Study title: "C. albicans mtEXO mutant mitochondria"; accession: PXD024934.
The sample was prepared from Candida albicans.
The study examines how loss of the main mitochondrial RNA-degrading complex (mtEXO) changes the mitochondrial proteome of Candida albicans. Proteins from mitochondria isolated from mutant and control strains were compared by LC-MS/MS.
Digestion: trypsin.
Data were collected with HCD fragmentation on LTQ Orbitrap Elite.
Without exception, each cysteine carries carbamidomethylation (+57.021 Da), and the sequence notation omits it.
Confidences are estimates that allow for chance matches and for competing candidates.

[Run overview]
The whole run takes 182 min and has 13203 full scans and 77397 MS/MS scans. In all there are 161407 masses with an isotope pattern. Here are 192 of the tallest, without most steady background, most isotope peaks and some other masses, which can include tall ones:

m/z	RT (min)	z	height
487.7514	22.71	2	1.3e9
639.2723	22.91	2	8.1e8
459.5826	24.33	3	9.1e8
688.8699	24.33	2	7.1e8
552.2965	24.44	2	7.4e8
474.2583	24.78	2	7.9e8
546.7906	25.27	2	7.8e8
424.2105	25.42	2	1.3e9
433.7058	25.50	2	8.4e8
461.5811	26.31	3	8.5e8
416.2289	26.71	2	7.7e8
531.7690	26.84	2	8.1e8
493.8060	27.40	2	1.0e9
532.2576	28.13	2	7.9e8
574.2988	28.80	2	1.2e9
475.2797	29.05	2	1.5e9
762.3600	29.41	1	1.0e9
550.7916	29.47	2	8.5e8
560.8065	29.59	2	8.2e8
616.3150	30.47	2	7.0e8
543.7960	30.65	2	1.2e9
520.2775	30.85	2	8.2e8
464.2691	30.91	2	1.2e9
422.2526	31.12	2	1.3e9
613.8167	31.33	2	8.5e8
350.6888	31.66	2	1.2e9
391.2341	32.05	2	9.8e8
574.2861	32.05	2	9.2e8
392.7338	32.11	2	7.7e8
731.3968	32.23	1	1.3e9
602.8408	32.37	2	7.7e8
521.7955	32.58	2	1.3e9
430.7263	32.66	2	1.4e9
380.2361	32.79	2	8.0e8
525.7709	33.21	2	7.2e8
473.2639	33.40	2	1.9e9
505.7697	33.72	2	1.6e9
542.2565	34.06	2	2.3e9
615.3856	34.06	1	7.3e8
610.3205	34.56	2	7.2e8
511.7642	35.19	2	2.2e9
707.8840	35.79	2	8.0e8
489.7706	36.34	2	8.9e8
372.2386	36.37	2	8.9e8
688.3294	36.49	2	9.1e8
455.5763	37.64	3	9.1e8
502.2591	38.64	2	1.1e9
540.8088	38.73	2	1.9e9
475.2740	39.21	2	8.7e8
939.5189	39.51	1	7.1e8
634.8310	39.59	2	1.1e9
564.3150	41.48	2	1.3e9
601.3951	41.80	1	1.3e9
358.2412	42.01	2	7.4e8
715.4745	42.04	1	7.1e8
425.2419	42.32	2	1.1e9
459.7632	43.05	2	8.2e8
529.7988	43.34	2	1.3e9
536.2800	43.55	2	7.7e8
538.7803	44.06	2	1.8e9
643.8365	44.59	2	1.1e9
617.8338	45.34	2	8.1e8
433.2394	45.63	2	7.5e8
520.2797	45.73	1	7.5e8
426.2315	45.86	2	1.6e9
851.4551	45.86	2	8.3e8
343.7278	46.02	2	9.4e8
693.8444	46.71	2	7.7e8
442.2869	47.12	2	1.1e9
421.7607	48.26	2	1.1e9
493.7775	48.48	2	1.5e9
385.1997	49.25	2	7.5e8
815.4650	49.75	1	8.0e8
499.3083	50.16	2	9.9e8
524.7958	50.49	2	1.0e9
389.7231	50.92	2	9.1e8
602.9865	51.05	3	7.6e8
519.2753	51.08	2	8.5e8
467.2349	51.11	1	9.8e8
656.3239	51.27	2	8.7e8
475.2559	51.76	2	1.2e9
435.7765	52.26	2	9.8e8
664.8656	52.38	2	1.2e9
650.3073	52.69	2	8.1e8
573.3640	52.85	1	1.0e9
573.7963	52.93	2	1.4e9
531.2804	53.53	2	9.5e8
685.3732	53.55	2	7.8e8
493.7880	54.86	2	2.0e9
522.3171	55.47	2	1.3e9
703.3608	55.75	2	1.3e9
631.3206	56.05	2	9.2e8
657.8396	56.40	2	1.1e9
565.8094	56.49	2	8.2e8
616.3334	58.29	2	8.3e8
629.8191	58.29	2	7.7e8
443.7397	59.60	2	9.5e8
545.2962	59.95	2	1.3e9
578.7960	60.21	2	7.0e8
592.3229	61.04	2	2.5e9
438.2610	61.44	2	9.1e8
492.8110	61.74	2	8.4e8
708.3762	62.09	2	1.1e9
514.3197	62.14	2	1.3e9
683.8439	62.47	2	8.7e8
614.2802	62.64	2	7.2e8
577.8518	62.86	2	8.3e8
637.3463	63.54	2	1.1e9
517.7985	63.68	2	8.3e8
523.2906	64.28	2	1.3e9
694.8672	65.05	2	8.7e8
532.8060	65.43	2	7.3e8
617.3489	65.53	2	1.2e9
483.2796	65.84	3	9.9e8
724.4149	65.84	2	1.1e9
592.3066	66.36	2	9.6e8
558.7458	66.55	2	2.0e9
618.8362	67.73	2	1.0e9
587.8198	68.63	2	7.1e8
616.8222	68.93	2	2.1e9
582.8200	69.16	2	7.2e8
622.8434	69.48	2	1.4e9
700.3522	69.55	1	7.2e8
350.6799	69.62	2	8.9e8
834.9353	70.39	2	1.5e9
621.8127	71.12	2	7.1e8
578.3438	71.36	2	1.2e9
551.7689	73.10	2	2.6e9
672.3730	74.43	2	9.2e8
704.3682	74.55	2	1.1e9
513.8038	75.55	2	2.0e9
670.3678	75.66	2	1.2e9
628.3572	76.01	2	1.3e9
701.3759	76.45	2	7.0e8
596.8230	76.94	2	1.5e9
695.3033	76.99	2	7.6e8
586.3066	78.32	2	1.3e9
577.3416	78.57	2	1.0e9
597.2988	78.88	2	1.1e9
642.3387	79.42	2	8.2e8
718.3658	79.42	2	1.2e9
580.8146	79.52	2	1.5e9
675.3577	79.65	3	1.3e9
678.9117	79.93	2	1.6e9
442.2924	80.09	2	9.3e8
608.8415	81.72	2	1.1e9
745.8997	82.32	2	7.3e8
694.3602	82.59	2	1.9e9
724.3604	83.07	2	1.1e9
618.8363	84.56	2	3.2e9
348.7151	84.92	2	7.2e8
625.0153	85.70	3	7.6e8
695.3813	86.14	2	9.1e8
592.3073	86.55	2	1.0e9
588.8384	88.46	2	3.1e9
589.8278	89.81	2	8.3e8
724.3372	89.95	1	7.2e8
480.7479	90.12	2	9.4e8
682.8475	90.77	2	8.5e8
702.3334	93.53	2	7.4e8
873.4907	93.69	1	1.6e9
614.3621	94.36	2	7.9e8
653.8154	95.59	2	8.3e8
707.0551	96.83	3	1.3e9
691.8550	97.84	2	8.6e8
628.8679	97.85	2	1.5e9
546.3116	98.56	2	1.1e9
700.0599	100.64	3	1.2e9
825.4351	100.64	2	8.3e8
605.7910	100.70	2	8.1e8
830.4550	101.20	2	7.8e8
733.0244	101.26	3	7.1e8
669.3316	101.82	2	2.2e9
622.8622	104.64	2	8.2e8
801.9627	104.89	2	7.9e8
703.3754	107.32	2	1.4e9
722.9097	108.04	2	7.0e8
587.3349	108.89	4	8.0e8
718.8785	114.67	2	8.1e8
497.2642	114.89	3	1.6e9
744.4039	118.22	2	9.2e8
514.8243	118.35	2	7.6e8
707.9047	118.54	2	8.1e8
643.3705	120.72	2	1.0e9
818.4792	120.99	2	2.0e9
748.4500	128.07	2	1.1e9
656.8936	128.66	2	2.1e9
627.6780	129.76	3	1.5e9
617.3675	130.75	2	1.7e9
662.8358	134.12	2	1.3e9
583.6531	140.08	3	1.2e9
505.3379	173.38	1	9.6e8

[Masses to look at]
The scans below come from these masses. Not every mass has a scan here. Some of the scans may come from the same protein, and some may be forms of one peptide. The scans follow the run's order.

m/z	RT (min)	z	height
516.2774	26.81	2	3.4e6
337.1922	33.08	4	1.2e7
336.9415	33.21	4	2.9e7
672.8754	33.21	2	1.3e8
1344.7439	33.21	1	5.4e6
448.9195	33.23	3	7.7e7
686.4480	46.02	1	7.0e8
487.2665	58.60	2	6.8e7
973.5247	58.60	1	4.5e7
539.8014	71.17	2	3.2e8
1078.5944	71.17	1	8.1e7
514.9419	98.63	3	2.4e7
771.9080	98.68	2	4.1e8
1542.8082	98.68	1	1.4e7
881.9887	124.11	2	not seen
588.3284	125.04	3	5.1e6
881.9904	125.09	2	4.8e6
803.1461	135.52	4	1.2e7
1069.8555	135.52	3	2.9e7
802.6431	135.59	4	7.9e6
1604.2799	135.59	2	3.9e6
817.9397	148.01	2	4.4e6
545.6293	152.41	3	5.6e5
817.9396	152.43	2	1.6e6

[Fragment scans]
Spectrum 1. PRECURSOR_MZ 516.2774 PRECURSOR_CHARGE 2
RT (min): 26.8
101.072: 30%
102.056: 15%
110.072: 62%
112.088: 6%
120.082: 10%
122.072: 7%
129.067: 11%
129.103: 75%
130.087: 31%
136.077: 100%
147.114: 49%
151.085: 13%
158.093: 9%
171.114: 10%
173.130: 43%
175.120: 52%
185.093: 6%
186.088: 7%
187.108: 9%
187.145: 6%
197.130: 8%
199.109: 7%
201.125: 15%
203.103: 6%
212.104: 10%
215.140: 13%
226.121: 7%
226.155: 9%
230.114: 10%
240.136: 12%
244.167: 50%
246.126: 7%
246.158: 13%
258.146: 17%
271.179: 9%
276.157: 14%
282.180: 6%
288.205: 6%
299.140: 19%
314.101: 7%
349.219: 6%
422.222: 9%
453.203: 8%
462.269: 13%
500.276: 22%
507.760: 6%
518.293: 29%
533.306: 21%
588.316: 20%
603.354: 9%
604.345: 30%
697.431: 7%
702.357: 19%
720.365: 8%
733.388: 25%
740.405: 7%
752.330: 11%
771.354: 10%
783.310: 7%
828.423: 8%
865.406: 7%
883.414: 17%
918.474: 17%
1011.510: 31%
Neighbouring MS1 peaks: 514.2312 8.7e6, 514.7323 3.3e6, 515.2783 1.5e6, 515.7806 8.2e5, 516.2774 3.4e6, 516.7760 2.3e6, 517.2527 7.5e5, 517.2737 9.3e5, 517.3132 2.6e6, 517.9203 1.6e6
Annotation: 175.120: y1 +R, 462.269: y4 +STV, 533.306: y5 +A, 604.345: y6 +A, 733.388: y7 +E, 918.474: y9 +GQ, 171.114: b2 +LG, 158.093: y1-NH3, 422.222: y8-H2O++, 271.179: a3, 101.072: imm. Q, 102.056: imm. E, 112.088: imm. R-NH3
Match: LGQEAASTVR
Estimated confidence: highly likely
Protein: Acyl-coenzyme A oxidase (POX1-3, Q5AJD9)

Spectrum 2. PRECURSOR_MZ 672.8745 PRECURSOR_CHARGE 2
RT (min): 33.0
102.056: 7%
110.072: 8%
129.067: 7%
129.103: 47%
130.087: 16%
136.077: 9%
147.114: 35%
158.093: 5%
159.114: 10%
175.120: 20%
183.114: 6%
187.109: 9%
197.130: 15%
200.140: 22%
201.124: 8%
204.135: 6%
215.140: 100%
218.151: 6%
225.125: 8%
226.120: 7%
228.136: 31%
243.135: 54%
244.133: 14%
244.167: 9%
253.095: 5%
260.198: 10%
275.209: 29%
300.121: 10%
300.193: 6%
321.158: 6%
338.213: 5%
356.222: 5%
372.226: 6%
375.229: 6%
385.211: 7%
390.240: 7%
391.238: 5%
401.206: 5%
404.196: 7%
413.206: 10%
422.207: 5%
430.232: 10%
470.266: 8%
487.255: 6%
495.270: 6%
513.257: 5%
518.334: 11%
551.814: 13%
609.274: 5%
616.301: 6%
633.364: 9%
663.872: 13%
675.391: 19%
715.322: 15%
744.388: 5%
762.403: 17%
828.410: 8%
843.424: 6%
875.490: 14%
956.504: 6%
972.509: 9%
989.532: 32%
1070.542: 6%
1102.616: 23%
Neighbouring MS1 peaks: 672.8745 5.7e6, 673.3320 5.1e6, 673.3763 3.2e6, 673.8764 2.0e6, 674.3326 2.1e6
Annotation: 147.114: y1 +K, 275.209: y2 +K, 390.240: y3 +D, 518.334: y4 +K, 633.364: y5 +D, 762.403: y6 +E, 875.490: y7 +L, 989.532: y8 +N, 495.270: y8++, 1102.616: y9 +I, 551.814: y9++, 243.135: b2 +EI, 356.222: b3 +I, 470.266: b4 +N, 1070.542: b9, 129.103: y1-H2O, 130.087: y1-NH3, 372.226: y3-H2O, 744.388: y6-H2O, 972.509: y8-NH3, 225.125: b2-H2O, 338.213: b3-H2O, 102.056: a1, 215.140: a2, 663.872: prec-H2O++, 200.140: internal IN-CO, 228.136: internal IN, 487.255: internal DKDK
Match: EIINLEDKDKK
Estimated confidence: almost certain
Protein: Acyl-coenzyme A oxidase (POX1-3, Q5AJD9)

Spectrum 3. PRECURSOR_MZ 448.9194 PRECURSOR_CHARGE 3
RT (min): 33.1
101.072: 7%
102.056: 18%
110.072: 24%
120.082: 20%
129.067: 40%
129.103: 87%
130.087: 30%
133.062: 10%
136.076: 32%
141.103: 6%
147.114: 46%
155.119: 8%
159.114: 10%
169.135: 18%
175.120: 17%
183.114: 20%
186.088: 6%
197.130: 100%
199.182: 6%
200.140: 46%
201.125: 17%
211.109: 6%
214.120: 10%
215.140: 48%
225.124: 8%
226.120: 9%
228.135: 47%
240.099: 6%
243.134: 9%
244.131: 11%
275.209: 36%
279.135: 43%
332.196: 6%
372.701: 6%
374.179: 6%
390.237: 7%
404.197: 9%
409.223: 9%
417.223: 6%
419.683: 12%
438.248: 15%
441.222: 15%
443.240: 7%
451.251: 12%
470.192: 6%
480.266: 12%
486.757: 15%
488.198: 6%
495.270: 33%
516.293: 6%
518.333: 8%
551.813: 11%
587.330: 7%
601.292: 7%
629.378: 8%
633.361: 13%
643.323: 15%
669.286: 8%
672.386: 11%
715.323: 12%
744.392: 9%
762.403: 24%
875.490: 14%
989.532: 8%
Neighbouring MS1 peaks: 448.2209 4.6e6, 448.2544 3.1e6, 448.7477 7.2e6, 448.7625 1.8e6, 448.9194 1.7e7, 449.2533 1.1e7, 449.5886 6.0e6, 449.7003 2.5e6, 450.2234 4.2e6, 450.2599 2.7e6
The same neutral mass as scan 2, in a different charge state and at about the same time. The peaks in common include that scan's y3, y4, y5, y6, y7, y8, y8++ and y9++.
Annotation: 147.114: y1 +K, 275.209: y2 +K, 390.237: y3 +D, 518.333: y4 +K, 633.361: y5 +D, 762.403: y6 +E, 875.490: y7 +L, 438.248: y7++, 989.532: y8 +N, 495.270: y8++, 551.813: y9++ +I, 243.134: b2 +EI, 129.103: y1-H2O, 130.087: y1-NH3, 744.392: y6-H2O, 372.701: y6-H2O++, 486.757: y8-NH3++, 225.124: b2-H2O, 102.056: a1, 215.140: a2, 443.240: prec-NH3+++, 488.198: internal EDKD
Match: EIINLEDKDKK
Estimated confidence: almost certain
Protein: Acyl-coenzyme A oxidase (POX1-3, Q5AJD9)

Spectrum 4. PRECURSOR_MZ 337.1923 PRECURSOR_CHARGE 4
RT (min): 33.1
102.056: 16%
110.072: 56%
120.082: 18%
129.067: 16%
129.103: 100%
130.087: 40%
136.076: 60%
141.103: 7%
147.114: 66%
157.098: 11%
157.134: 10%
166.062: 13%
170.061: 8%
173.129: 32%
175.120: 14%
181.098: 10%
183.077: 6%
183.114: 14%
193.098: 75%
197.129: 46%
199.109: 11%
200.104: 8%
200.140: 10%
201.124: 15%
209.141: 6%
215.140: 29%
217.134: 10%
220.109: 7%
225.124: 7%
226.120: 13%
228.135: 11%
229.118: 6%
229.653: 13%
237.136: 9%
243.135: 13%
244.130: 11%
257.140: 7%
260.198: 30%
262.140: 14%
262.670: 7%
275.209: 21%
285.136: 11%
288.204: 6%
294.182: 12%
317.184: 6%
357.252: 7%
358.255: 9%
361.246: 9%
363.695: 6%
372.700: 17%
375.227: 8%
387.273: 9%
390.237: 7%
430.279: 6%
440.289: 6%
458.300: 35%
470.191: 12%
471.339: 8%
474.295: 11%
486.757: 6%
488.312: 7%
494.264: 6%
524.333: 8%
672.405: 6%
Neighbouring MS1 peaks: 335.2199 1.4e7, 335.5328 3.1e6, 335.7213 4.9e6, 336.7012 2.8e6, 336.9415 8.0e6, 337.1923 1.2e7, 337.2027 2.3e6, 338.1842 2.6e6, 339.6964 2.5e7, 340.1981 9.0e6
Annotation: 147.114: y1 +K, 275.209: y2 +K, 390.237: y3 +D, 317.184: y5++ +DK, 243.135: b2 +EI, 129.103: y1-H2O, 130.087: y1-NH3, 372.700: y6-H2O++, 486.757: y8-NH3++, 225.124: b2-H2O, 102.056: a1, 215.140: a2
Match: EIINLEDKDKK picked at isotope +1
Estimated confidence: almost certain
Protein: Acyl-coenzyme A oxidase (POX1-3, Q5AJD9)

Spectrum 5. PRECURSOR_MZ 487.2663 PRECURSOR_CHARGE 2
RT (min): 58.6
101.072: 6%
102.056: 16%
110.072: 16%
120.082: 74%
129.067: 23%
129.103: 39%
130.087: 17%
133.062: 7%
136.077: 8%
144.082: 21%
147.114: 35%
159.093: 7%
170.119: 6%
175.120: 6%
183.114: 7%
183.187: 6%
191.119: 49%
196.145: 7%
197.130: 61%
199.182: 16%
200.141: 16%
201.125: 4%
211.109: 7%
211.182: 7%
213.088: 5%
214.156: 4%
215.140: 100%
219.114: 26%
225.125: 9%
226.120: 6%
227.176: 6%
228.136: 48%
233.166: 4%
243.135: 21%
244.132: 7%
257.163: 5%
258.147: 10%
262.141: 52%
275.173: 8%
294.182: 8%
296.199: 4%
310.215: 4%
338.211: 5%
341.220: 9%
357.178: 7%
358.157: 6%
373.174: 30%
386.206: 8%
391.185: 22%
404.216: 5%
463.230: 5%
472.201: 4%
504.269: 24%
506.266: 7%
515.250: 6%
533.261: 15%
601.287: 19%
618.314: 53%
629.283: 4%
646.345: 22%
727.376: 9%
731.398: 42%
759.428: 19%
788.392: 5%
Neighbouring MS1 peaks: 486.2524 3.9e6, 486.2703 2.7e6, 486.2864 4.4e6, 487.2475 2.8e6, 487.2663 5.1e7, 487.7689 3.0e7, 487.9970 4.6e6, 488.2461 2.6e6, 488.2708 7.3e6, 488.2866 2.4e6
Relative to scan 2, the neutral mass is about 371.22 Da lighter. The peaks in common include that scan's b2 and y1. Moved by the same mass: that scan's y5 to 262.141 (y2 here), y6 to 391.185 (y3 here), y7 to 504.269 (y4 here), y8 to 618.314 (y5 here), y9 to 731.398 (y6 here).
Annotation: 147.114: y1 +K, 262.141: y2 +D, 391.185: y3 +E, 504.269: y4 +L, 618.314: y5 +N, 731.398: y6 +I, 243.135: b2 +EI, 129.103: y1-H2O, 130.087: y1-NH3, 244.132: y2-H2O, 373.174: y3-H2O, 601.287: y5-NH3, 225.125: b2-H2O, 338.211: b3-H2O, 102.056: a1, 215.140: a2, 199.182: internal II-CO, 200.141: internal IN-CO, 227.176: internal II, 228.136: internal IN, 341.220: internal IIN, 357.178: internal NLE
Match: EIINLEDK
Estimated confidence: almost certain
Protein: Acyl-coenzyme A oxidase (POX1-3, Q5AJD9)

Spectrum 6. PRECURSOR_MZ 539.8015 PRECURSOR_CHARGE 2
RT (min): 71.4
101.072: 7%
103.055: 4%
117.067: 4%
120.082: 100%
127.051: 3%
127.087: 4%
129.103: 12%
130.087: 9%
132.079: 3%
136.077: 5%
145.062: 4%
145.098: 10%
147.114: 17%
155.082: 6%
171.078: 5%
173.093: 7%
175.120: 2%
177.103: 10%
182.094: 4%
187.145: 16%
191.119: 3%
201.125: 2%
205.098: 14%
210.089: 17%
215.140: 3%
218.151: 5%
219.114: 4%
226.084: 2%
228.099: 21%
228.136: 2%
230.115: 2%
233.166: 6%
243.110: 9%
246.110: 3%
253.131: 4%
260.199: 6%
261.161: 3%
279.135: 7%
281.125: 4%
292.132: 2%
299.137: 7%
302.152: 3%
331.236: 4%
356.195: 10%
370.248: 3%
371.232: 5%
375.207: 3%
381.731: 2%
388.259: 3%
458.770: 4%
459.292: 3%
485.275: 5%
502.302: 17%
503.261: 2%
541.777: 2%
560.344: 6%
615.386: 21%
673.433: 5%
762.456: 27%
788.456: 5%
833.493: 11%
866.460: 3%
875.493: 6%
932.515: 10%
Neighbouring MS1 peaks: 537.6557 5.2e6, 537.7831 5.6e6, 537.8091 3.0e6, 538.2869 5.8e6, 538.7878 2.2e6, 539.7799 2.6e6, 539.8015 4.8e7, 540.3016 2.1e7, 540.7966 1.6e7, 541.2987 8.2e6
Annotation: 147.114: y1 +K, 260.199: y2 +L, 388.259: y3 +Q, 502.302: y4 +N, 615.386: y5 +L, 762.456: y6 +F, 381.731: y6++, 833.493: y7 +A, 145.062: b2 +GS, 246.110: b3 +T, 129.103: y1-H2O, 130.087: y1-NH3, 370.248: y3-H2O, 371.232: y3-NH3, 485.275: y4-NH3, 458.770: y8-H2O++, 127.051: b2-H2O, 228.099: b3-H2O, 299.137: b4-H2O, 117.067: a2, 145.098: internal TA-CO, 155.082: internal TA-H2O, 173.093: internal TA, 191.119: internal AF-CO, 219.114: internal AF, 228.136: internal LN, 233.166: internal FL-CO, 243.110: internal NQ, 261.161: internal FL, 356.195: internal LNQ, 375.207: internal FLN, 503.261: internal FLNQ, 101.072: imm. Q, 120.082: imm. F
Match: GSTAFLNQLK
Estimated confidence: almost certain
Protein: Acyl-coenzyme A oxidase (POX1-3, Q5AJD9)
Likely interfering peptide: FGSDLTQLAK, charge 2, m/z 540.29; its peaks: 205.098: b2, 218.151: y2, 292.132: b3, 331.236: y3, 560.344: y5, 673.433: y6, 788.456: y7, 875.493: y8, 932.515: y9

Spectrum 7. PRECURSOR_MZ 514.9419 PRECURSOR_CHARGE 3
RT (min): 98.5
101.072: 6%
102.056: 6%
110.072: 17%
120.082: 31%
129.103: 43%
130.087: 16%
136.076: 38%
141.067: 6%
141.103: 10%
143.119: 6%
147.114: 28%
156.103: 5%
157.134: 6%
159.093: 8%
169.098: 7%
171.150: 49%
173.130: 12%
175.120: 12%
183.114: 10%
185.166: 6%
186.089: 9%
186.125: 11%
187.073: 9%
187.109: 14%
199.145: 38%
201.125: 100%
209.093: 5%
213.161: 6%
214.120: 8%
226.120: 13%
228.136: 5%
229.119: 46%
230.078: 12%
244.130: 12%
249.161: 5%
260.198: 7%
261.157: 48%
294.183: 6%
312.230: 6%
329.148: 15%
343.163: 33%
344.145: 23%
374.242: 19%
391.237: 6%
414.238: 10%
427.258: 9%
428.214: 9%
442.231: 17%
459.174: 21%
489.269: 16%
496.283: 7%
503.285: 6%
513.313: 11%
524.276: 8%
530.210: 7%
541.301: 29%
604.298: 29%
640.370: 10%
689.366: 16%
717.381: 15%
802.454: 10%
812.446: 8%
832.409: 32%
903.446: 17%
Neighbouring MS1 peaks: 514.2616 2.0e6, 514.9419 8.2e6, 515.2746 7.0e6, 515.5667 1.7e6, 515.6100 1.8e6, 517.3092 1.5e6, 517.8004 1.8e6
Annotation: 147.114: y1 +K, 261.157: y2 +N, 374.242: y3 +I, 489.269: y4 +D, 604.298: y5 +D, 717.381: y6 +L, 832.409: y7 +D, 903.446: y8 +A, 199.145: b2 +VV, 312.230: b3 +L, 427.258: b4 +D, 541.301: b5 +N, 640.370: b6 +V, 129.103: y1-H2O, 130.087: y1-NH3, 244.130: y2-NH3, 524.276: b5-NH3, 171.150: a2, 329.148: internal DNV, 343.163: internal LDN, 344.145: internal DLD, 442.231: internal VLDN, 459.174: internal DLDD
Match: VVLDNVADLDDINK
Estimated confidence: almost certain
Protein: Acyl-coenzyme A oxidase (POX1-3, Q5AJD9)

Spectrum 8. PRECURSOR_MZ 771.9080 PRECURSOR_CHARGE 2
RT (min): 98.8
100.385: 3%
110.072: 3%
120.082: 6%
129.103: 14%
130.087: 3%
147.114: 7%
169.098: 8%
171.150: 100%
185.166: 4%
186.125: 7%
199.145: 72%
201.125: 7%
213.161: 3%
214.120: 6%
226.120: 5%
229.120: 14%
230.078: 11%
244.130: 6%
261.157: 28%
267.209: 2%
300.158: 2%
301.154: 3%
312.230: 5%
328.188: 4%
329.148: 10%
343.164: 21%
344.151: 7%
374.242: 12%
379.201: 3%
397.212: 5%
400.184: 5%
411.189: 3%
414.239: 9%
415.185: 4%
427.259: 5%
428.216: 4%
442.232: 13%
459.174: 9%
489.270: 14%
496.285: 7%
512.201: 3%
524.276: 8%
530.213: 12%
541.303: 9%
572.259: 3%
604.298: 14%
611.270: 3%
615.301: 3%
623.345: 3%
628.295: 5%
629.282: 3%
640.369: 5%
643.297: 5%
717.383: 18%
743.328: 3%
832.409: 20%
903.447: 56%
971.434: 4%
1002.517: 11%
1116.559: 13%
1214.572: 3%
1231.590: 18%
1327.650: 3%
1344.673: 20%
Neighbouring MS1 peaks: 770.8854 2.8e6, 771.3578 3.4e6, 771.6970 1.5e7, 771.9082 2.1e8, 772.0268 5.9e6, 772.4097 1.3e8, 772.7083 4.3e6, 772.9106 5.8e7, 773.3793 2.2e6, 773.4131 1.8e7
The same neutral mass as scan 7, at another charge and at about the same time. Shared peaks include scan 7's y1, y2, y3, y4, y5, y6, y7 and y8.
Annotation: 147.114: y1 +K, 261.157: y2 +N, 374.242: y3 +I, 489.270: y4 +D, 604.298: y5 +D, 717.383: y6 +L, 832.409: y7 +D, 903.447: y8 +A, 1002.517: y9 +V, 1116.559: y10 +N, 1231.590: y11 +D, 1344.673: y12 +L, 199.145: b2 +VV, 312.230: b3 +L, 427.259: b4 +D, 541.303: b5 +N, 640.369: b6 +V, 129.103: y1-H2O, 130.087: y1-NH3, 244.130: y2-NH3, 1214.572: y11-NH3, 1327.650: y12-NH3, 524.276: b5-NH3, 623.345: b6-NH3, 171.150: a2, 185.166: internal VL-CO, 186.125: internal NV-CO, 201.125: internal LD-CO, 213.161: internal VL, 214.120: internal NV, 229.120: internal LD, 230.078: internal DN, 300.158: internal ADL, 328.188: internal VLD, 329.148: internal DNV, 343.164: internal LDN, 400.184: internal DNVA, 415.185: internal ADLD, 442.232: internal VLDN, 459.174: internal DLDD
Match: VVLDNVADLDDINK
Estimated confidence: almost certain
Protein: Acyl-coenzyme A oxidase (POX1-3, Q5AJD9)

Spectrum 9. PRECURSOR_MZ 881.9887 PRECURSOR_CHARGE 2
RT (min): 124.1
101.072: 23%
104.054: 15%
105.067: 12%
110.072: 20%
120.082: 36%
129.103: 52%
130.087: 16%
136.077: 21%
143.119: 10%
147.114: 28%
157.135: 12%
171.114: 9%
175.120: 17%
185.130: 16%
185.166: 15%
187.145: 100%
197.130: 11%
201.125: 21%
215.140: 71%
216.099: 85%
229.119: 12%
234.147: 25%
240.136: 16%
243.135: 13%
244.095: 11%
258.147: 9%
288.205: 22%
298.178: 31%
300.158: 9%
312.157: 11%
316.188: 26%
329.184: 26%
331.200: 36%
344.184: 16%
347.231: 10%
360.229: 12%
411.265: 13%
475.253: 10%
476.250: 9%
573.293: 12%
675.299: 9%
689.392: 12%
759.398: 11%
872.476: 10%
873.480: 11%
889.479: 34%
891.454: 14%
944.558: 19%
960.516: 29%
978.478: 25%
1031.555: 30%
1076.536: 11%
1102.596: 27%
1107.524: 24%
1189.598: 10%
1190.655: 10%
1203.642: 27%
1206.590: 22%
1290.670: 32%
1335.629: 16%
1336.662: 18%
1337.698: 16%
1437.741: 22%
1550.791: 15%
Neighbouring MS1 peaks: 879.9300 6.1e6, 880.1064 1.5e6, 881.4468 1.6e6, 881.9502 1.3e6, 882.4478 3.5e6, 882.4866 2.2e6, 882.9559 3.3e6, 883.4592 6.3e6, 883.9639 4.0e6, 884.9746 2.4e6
Annotation: 147.114: y1 +K, 234.147: y2 +S, 347.231: y3 +L, 944.558: y9, 258.147: b2 +KE, 573.293: b5 +SLD, 1076.536: b10, 129.103: y1-H2O, 130.087: y1-NH3, 240.136: b2-H2O, 873.480: prec-NH3++, 101.072: imm. Q, 120.082: imm. F
Match: KESLDFVGAELVQLSK
Estimated confidence: almost certain
Protein: Acyl-coenzyme A oxidase (POX1-3, Q5AJD9)
Likely interfering peptide: IAMNESMLLADIEPSK, charge 2, m/z 881.45; its peaks: 185.130: b2, 331.200: y3, 759.398: y7, 872.476: y8, 1203.642: y11

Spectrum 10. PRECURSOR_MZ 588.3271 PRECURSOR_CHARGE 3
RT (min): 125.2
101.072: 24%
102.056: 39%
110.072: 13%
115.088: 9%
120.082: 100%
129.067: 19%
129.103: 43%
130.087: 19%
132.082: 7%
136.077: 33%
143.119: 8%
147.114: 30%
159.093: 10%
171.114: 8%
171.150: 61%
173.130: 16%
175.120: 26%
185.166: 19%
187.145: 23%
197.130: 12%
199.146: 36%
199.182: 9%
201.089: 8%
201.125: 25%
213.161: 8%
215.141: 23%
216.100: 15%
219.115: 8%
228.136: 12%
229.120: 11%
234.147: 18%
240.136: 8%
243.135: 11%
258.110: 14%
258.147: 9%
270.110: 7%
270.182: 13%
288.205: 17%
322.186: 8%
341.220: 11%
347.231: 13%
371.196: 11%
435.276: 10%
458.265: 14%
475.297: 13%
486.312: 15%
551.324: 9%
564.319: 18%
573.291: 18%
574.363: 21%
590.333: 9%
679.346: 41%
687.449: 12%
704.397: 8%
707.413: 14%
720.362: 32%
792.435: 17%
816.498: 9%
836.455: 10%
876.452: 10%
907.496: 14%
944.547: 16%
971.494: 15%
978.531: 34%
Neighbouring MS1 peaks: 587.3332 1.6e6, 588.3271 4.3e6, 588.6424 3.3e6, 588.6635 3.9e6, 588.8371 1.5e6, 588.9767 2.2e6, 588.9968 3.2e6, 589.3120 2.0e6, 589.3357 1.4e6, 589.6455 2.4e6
The same neutral mass as scan 9, in a different charge state. Recurring here: that scan's b2, b5, y1, y2, y3 and y9.
Annotation: 147.114: y1 +K, 234.147: y2 +S, 347.231: y3 +L, 475.297: y4 +Q, 574.363: y5 +V, 687.449: y6 +L, 944.547: y9 +GAE, 258.147: b2 +KE, 458.265: b4 +SL, 573.291: b5 +D, 720.362: b6 +F, 876.452: b8 +VG, 129.103: y1-H2O, 130.087: y1-NH3, 240.136: b2-H2O, 228.136: internal VGA, 258.110: internal GAE, 371.196: internal GAEL, 101.072: imm. Q, 102.056: imm. E, 120.082: imm. F
Match: KESLDFVGAELVQLSK
Estimated confidence: almost certain
Protein: Acyl-coenzyme A oxidase (POX1-3, Q5AJD9)
Likely interfering peptide: VVAAEGVGSLFK, charge 2, m/z 588.84; its peaks: 199.146: b2, 270.182: b3, 341.220: b4, 551.324: y5, 707.413: y7, 836.455: y8, 907.496: y9, 978.531: y10

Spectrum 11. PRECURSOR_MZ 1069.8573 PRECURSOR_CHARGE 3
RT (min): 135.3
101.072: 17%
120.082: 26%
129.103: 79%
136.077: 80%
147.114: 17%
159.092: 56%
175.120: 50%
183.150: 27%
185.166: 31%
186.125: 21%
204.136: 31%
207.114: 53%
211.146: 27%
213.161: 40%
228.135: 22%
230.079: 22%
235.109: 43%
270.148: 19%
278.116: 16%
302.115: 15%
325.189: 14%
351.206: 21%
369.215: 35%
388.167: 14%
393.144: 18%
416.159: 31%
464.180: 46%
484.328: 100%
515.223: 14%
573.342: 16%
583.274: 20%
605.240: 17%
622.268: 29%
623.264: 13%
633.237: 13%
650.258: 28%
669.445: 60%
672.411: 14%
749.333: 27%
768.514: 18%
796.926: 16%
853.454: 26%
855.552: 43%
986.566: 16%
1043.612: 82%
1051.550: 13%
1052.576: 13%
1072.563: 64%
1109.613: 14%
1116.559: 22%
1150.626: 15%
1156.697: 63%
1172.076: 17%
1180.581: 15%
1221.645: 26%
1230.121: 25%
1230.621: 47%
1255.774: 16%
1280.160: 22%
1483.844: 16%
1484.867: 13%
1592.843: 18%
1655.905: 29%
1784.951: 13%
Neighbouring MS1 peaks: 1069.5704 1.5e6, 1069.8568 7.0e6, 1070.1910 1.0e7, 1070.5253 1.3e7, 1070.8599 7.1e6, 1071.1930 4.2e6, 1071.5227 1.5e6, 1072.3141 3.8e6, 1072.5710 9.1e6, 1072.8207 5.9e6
Annotation: 175.120: y1 +R, 484.328: y4 +PIV, 669.445: y6 +GK, 768.514: y7 +V, 855.552: y8 +S, 1043.612: y10 +GM, 1156.697: y11 +L, 1255.774: y12 +V, 1483.844: y14 +NN, 1655.905: y16 +GD, 1784.951: y17 +E, 1116.559: y20++ +CTW, 1180.581: y21++ +Q, 1230.121: y22++ +V, 235.109: b2 +AY, 464.180: b4 +ND, 650.258: b5 +W, 749.333: b6 +V, 1172.076: y21-NH3++, 633.237: b5-NH3, 207.114: a2, 622.268: a5, 183.150: internal PI-CO, 185.166: internal VL-CO, 186.125: internal GK, 211.146: internal PI, 213.161: internal VL, 228.135: internal VQ, 230.079: internal ND, 278.116: internal YN, 302.115: internal DW, 388.167: internal VQC, 393.144: internal YND, 416.159: internal NDW, 101.072: imm. Q, 136.077: imm. Y, 159.092: imm. W, 1230.621: y22++ M+1
Match: AYNDWVVQCTWEGDNNVLGMSVGKPIVR
Estimated confidence: almost certain
Protein: Acyl-coenzyme A oxidase (POX1-3, Q5AJD9)

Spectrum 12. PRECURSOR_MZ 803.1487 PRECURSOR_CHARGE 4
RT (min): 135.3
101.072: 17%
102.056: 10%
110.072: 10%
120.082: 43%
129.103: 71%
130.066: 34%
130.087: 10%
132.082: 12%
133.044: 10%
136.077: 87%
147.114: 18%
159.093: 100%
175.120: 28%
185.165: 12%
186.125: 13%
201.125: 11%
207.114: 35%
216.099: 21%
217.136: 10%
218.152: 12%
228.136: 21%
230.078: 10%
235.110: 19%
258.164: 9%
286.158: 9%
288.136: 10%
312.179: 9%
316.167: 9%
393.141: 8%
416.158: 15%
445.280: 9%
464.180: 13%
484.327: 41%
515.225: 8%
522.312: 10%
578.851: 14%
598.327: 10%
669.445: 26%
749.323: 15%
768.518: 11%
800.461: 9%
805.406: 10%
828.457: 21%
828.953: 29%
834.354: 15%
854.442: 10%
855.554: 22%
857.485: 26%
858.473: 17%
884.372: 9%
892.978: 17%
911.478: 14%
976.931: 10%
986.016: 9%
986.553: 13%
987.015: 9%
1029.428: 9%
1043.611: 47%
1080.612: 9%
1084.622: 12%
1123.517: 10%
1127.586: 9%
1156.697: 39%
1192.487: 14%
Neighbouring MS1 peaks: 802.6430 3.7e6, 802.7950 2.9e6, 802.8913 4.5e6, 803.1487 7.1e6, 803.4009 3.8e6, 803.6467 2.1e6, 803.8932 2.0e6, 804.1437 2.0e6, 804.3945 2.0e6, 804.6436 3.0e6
Annotation: 175.120: y1 +R, 484.327: y4 +PIV, 669.445: y6 +GK, 768.518: y7 +V, 855.554: y8 +S, 1043.611: y10 +GM, 522.312: y10++, 1156.697: y11 +L, 578.851: y11++, 828.457: y16++, 892.978: y17++ +E, 986.016: y18++ +W, 235.110: b2 +AY, 464.180: b4 +ND, 749.323: b6 +WV, 207.114: a2, 186.125: internal GK, 228.136: internal VQ, 230.078: internal ND, 258.164: internal WV-CO, 286.158: internal WV, 288.136: internal TW, 393.141: internal YND, 416.158: internal NDW, 101.072: imm. Q, 102.056: imm. E, 133.044: imm. C(cam), 136.077: imm. Y, 159.093: imm. W, 828.953: y16++ M+1
Match: AYNDWVVQCTWEGDNNVLGMSVGKPIVR picked at isotope +2
Estimated confidence: highly likely
Protein: Acyl-coenzyme A oxidase (POX1-3, Q5AJD9)

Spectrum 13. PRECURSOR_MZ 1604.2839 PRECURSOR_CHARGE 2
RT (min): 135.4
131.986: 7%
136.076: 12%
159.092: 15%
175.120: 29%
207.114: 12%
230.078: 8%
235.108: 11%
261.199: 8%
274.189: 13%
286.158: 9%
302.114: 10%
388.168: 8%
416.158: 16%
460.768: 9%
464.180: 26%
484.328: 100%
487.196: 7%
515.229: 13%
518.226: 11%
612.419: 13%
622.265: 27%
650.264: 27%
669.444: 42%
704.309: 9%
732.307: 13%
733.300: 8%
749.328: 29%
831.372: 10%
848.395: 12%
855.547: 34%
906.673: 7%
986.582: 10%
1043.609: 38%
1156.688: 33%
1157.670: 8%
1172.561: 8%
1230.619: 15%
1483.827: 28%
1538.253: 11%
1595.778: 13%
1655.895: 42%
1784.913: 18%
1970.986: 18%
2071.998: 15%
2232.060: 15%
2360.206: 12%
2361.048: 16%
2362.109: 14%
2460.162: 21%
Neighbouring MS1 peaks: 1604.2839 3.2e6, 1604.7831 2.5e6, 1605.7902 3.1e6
The same neutral mass as scan 11, at another charge and at about the same time. Shared peaks include that scan's y4, y6, y8, y10, y11, y14, y16 and y17.
Annotation: 175.120: y1 +R, 274.189: y2 +V, 484.328: y4 +PI, 612.419: y5 +K, 669.444: y6 +G, 855.547: y8 +SV, 986.582: y9 +M, 1043.609: y10 +G, 1156.688: y11 +L, 1483.827: y14 +NNV, 1655.895: y16 +GD, 1784.913: y17 +E, 1970.986: y18 +W, 235.108: b2 +AY, 464.180: b4 +ND, 650.264: b5 +W, 749.328: b6 +V, 848.395: b7 +V, 732.307: b6-NH3, 831.372: b7-NH3, 207.114: a2, 622.265: a5, 1595.778: prec-NH3++, 230.078: internal ND, 286.158: internal WV, 302.114: internal DW, 388.168: internal VQC, 416.158: internal NDW, 515.229: internal NDWV, 136.076: imm. Y, 159.092: imm. W
Match: AYNDWVVQCTWEGDNNVLGMSVGKPIVR
Estimated confidence: almost certain
Protein: Acyl-coenzyme A oxidase (POX1-3, Q5AJD9)

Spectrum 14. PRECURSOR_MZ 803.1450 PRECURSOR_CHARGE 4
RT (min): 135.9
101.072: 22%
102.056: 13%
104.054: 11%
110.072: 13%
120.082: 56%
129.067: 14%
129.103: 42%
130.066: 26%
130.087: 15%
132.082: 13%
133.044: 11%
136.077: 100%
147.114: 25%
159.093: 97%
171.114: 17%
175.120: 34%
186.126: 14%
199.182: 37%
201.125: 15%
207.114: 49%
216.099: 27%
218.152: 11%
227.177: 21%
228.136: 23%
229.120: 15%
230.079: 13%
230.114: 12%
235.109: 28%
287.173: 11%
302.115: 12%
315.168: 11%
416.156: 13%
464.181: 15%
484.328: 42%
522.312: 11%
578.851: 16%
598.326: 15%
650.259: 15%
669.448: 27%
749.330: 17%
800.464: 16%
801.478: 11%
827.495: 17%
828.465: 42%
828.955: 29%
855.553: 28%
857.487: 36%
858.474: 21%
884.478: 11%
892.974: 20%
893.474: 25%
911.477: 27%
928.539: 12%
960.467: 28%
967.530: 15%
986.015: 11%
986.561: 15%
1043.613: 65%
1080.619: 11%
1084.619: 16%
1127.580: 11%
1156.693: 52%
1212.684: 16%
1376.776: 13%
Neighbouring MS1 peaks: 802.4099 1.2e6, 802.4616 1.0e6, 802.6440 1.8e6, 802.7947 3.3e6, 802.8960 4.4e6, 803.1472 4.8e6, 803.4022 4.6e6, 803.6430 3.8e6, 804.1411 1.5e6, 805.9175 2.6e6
Annotation: 175.120: y1 +R, 484.328: y4 +PIV, 669.448: y6 +GK, 855.553: y8 +SV, 1043.613: y10 +GM, 522.312: y10++, 1156.693: y11 +L, 578.851: y11++, 828.465: y16++, 892.974: y17++ +E, 986.015: y18++ +W, 235.109: b2 +AY, 464.181: b4 +ND, 650.259: b5 +W, 749.330: b6 +V, 207.114: a2, 171.114: internal LG, 186.126: internal GK, 228.136: internal VQ, 230.079: internal ND, 302.115: internal DW, 101.072: imm. Q, 102.056: imm. E, 104.054: imm. M, 133.044: imm. C(cam), 136.077: imm. Y, 159.093: imm. W, 893.474: y17++ M+1
Match: AYNDWVVQCTWEGDNNVLGMSVGKPIVR picked at isotope +2
Estimated confidence: highly likely
Protein: Acyl-coenzyme A oxidase (POX1-3, Q5AJD9)

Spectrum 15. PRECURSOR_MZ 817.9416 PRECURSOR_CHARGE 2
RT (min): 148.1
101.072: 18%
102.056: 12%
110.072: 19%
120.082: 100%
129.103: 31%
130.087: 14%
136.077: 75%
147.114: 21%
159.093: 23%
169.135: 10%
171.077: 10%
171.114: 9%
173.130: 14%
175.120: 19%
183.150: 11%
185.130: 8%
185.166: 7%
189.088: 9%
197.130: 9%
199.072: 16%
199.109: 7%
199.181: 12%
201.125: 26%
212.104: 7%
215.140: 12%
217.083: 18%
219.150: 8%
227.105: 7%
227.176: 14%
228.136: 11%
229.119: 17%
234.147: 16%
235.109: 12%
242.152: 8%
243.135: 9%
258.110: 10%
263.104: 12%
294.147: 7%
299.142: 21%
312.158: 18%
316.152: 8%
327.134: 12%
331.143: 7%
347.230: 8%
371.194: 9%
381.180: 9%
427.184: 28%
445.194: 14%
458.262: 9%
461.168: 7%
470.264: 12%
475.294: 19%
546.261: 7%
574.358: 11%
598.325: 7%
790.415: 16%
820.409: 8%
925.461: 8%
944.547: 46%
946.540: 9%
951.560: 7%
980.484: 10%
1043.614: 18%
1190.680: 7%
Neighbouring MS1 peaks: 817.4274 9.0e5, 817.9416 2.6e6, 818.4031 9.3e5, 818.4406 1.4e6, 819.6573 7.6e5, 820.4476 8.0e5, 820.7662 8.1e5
Relative to scan 10, this peptide measures about 128.09 Da lighter. Recurring here: that scan's y1, y2, y3, y4, y5 and y9. Shifted by that mass: that scan's b5 to 445.194 (b4 here).
Annotation: 147.114: y1 +K, 234.147: y2 +S, 347.230: y3 +L, 475.294: y4 +Q, 574.358: y5 +V, 944.547: y9, 1043.614: y10 +V, 1190.680: y11 +F, 217.083: b2 +ES, 445.194: b4 +LD, 129.103: y1-H2O, 130.087: y1-NH3, 458.262: y4-NH3, 199.072: b2-H2O, 312.158: b3-H2O, 427.184: b4-H2O, 102.056: a1, 189.088: a2, 228.136: internal VGA, 258.110: internal GAE, 316.152: internal SLD, 371.194: internal GAEL, 470.264: internal ELVQ, 101.072: imm. Q, 120.082: imm. F
Match: ESLDFVGAELVQLSK
Estimated confidence: almost certain
Protein: Acyl-coenzyme A oxidase (POX1-3, Q5AJD9)

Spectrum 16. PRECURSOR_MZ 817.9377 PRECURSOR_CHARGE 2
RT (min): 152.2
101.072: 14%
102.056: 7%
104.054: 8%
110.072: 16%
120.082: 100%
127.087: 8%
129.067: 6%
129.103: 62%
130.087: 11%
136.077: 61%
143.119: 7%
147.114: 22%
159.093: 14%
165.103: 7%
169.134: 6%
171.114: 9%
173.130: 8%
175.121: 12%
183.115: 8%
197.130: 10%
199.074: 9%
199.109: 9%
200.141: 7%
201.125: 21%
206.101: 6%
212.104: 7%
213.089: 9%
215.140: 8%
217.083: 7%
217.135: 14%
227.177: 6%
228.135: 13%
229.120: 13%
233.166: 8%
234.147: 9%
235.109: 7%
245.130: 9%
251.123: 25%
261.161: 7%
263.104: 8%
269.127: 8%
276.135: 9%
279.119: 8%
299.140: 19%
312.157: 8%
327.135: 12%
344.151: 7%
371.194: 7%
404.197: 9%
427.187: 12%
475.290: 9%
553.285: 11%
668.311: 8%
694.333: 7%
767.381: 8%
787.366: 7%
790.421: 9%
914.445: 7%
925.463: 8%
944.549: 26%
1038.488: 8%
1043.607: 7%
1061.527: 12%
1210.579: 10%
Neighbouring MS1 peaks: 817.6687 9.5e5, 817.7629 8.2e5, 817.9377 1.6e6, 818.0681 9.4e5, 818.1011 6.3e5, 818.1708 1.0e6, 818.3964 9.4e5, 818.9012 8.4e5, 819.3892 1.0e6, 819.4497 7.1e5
The same precursor as scan 15, but 4 min later. The peaks in common include scan 15's b2, y1, y2, y4, y9 and y10.
Annotation: 147.114: y1 +K, 234.147: y2 +S, 475.290: y4 +QL, 944.549: y9, 1043.607: y10 +V, 217.083: b2 +ES, 1061.527: b10, 129.103: y1-H2O, 130.087: y1-NH3, 199.074: b2-H2O, 312.157: b3-H2O, 427.187: b4-H2O, 102.056: a1, 228.135: internal VGA, 371.194: internal GAEL, 101.072: imm. Q, 120.082: imm. F
Match: ESLDFVGAELVQLSK
Estimated confidence: almost certain
Protein: Acyl-coenzyme A oxidase (POX1-3, Q5AJD9)

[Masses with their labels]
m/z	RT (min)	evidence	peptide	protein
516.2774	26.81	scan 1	LGQEAASTVR	POX1-3
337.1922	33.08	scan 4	EIINLEDKDKK picked at isotope +1	POX1-3
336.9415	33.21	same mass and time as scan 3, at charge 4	EIINLEDKDKK	POX1-3
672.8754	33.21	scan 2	EIINLEDKDKK	POX1-3
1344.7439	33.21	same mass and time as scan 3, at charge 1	EIINLEDKDKK	POX1-3
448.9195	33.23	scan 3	EIINLEDKDKK	POX1-3
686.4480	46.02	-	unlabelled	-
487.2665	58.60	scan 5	EIINLEDK	POX1-3
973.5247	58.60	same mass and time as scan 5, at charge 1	EIINLEDK	POX1-3
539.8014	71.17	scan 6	GSTAFLNQLK	POX1-3
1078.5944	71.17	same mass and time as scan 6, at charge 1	GSTAFLNQLK	POX1-3
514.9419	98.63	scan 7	VVLDNVADLDDINK	POX1-3
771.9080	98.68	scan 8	VVLDNVADLDDINK	POX1-3
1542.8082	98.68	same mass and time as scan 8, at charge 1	VVLDNVADLDDINK	POX1-3
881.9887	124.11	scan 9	KESLDFVGAELVQLSK	POX1-3
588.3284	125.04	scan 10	KESLDFVGAELVQLSK	POX1-3
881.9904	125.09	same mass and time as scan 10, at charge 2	KESLDFVGAELVQLSK	POX1-3
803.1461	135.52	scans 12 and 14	AYNDWVVQCTWEGDNNVLGMSVGKPIVR picked at isotope +2	POX1-3
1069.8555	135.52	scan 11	AYNDWVVQCTWEGDNNVLGMSVGKPIVR	POX1-3
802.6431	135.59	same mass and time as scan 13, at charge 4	AYNDWVVQCTWEGDNNVLGMSVGKPIVR	POX1-3
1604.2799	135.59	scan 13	AYNDWVVQCTWEGDNNVLGMSVGKPIVR	POX1-3
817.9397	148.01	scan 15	ESLDFVGAELVQLSK	POX1-3
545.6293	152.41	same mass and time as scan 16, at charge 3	ESLDFVGAELVQLSK	POX1-3
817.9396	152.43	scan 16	ESLDFVGAELVQLSK	POX1-3

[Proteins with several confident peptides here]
- Scans 1, 2, 3, 4, 5, 6, 7, 8, 9, 10, 11, 12, 13, 14, 15 and 16: 8 peptides of Acyl-coenzyme A oxidase (POX1-3, Q5AJD9). These scans cover residues 445-483, 486-495, 505-518 and 530-555 of its 709 residues.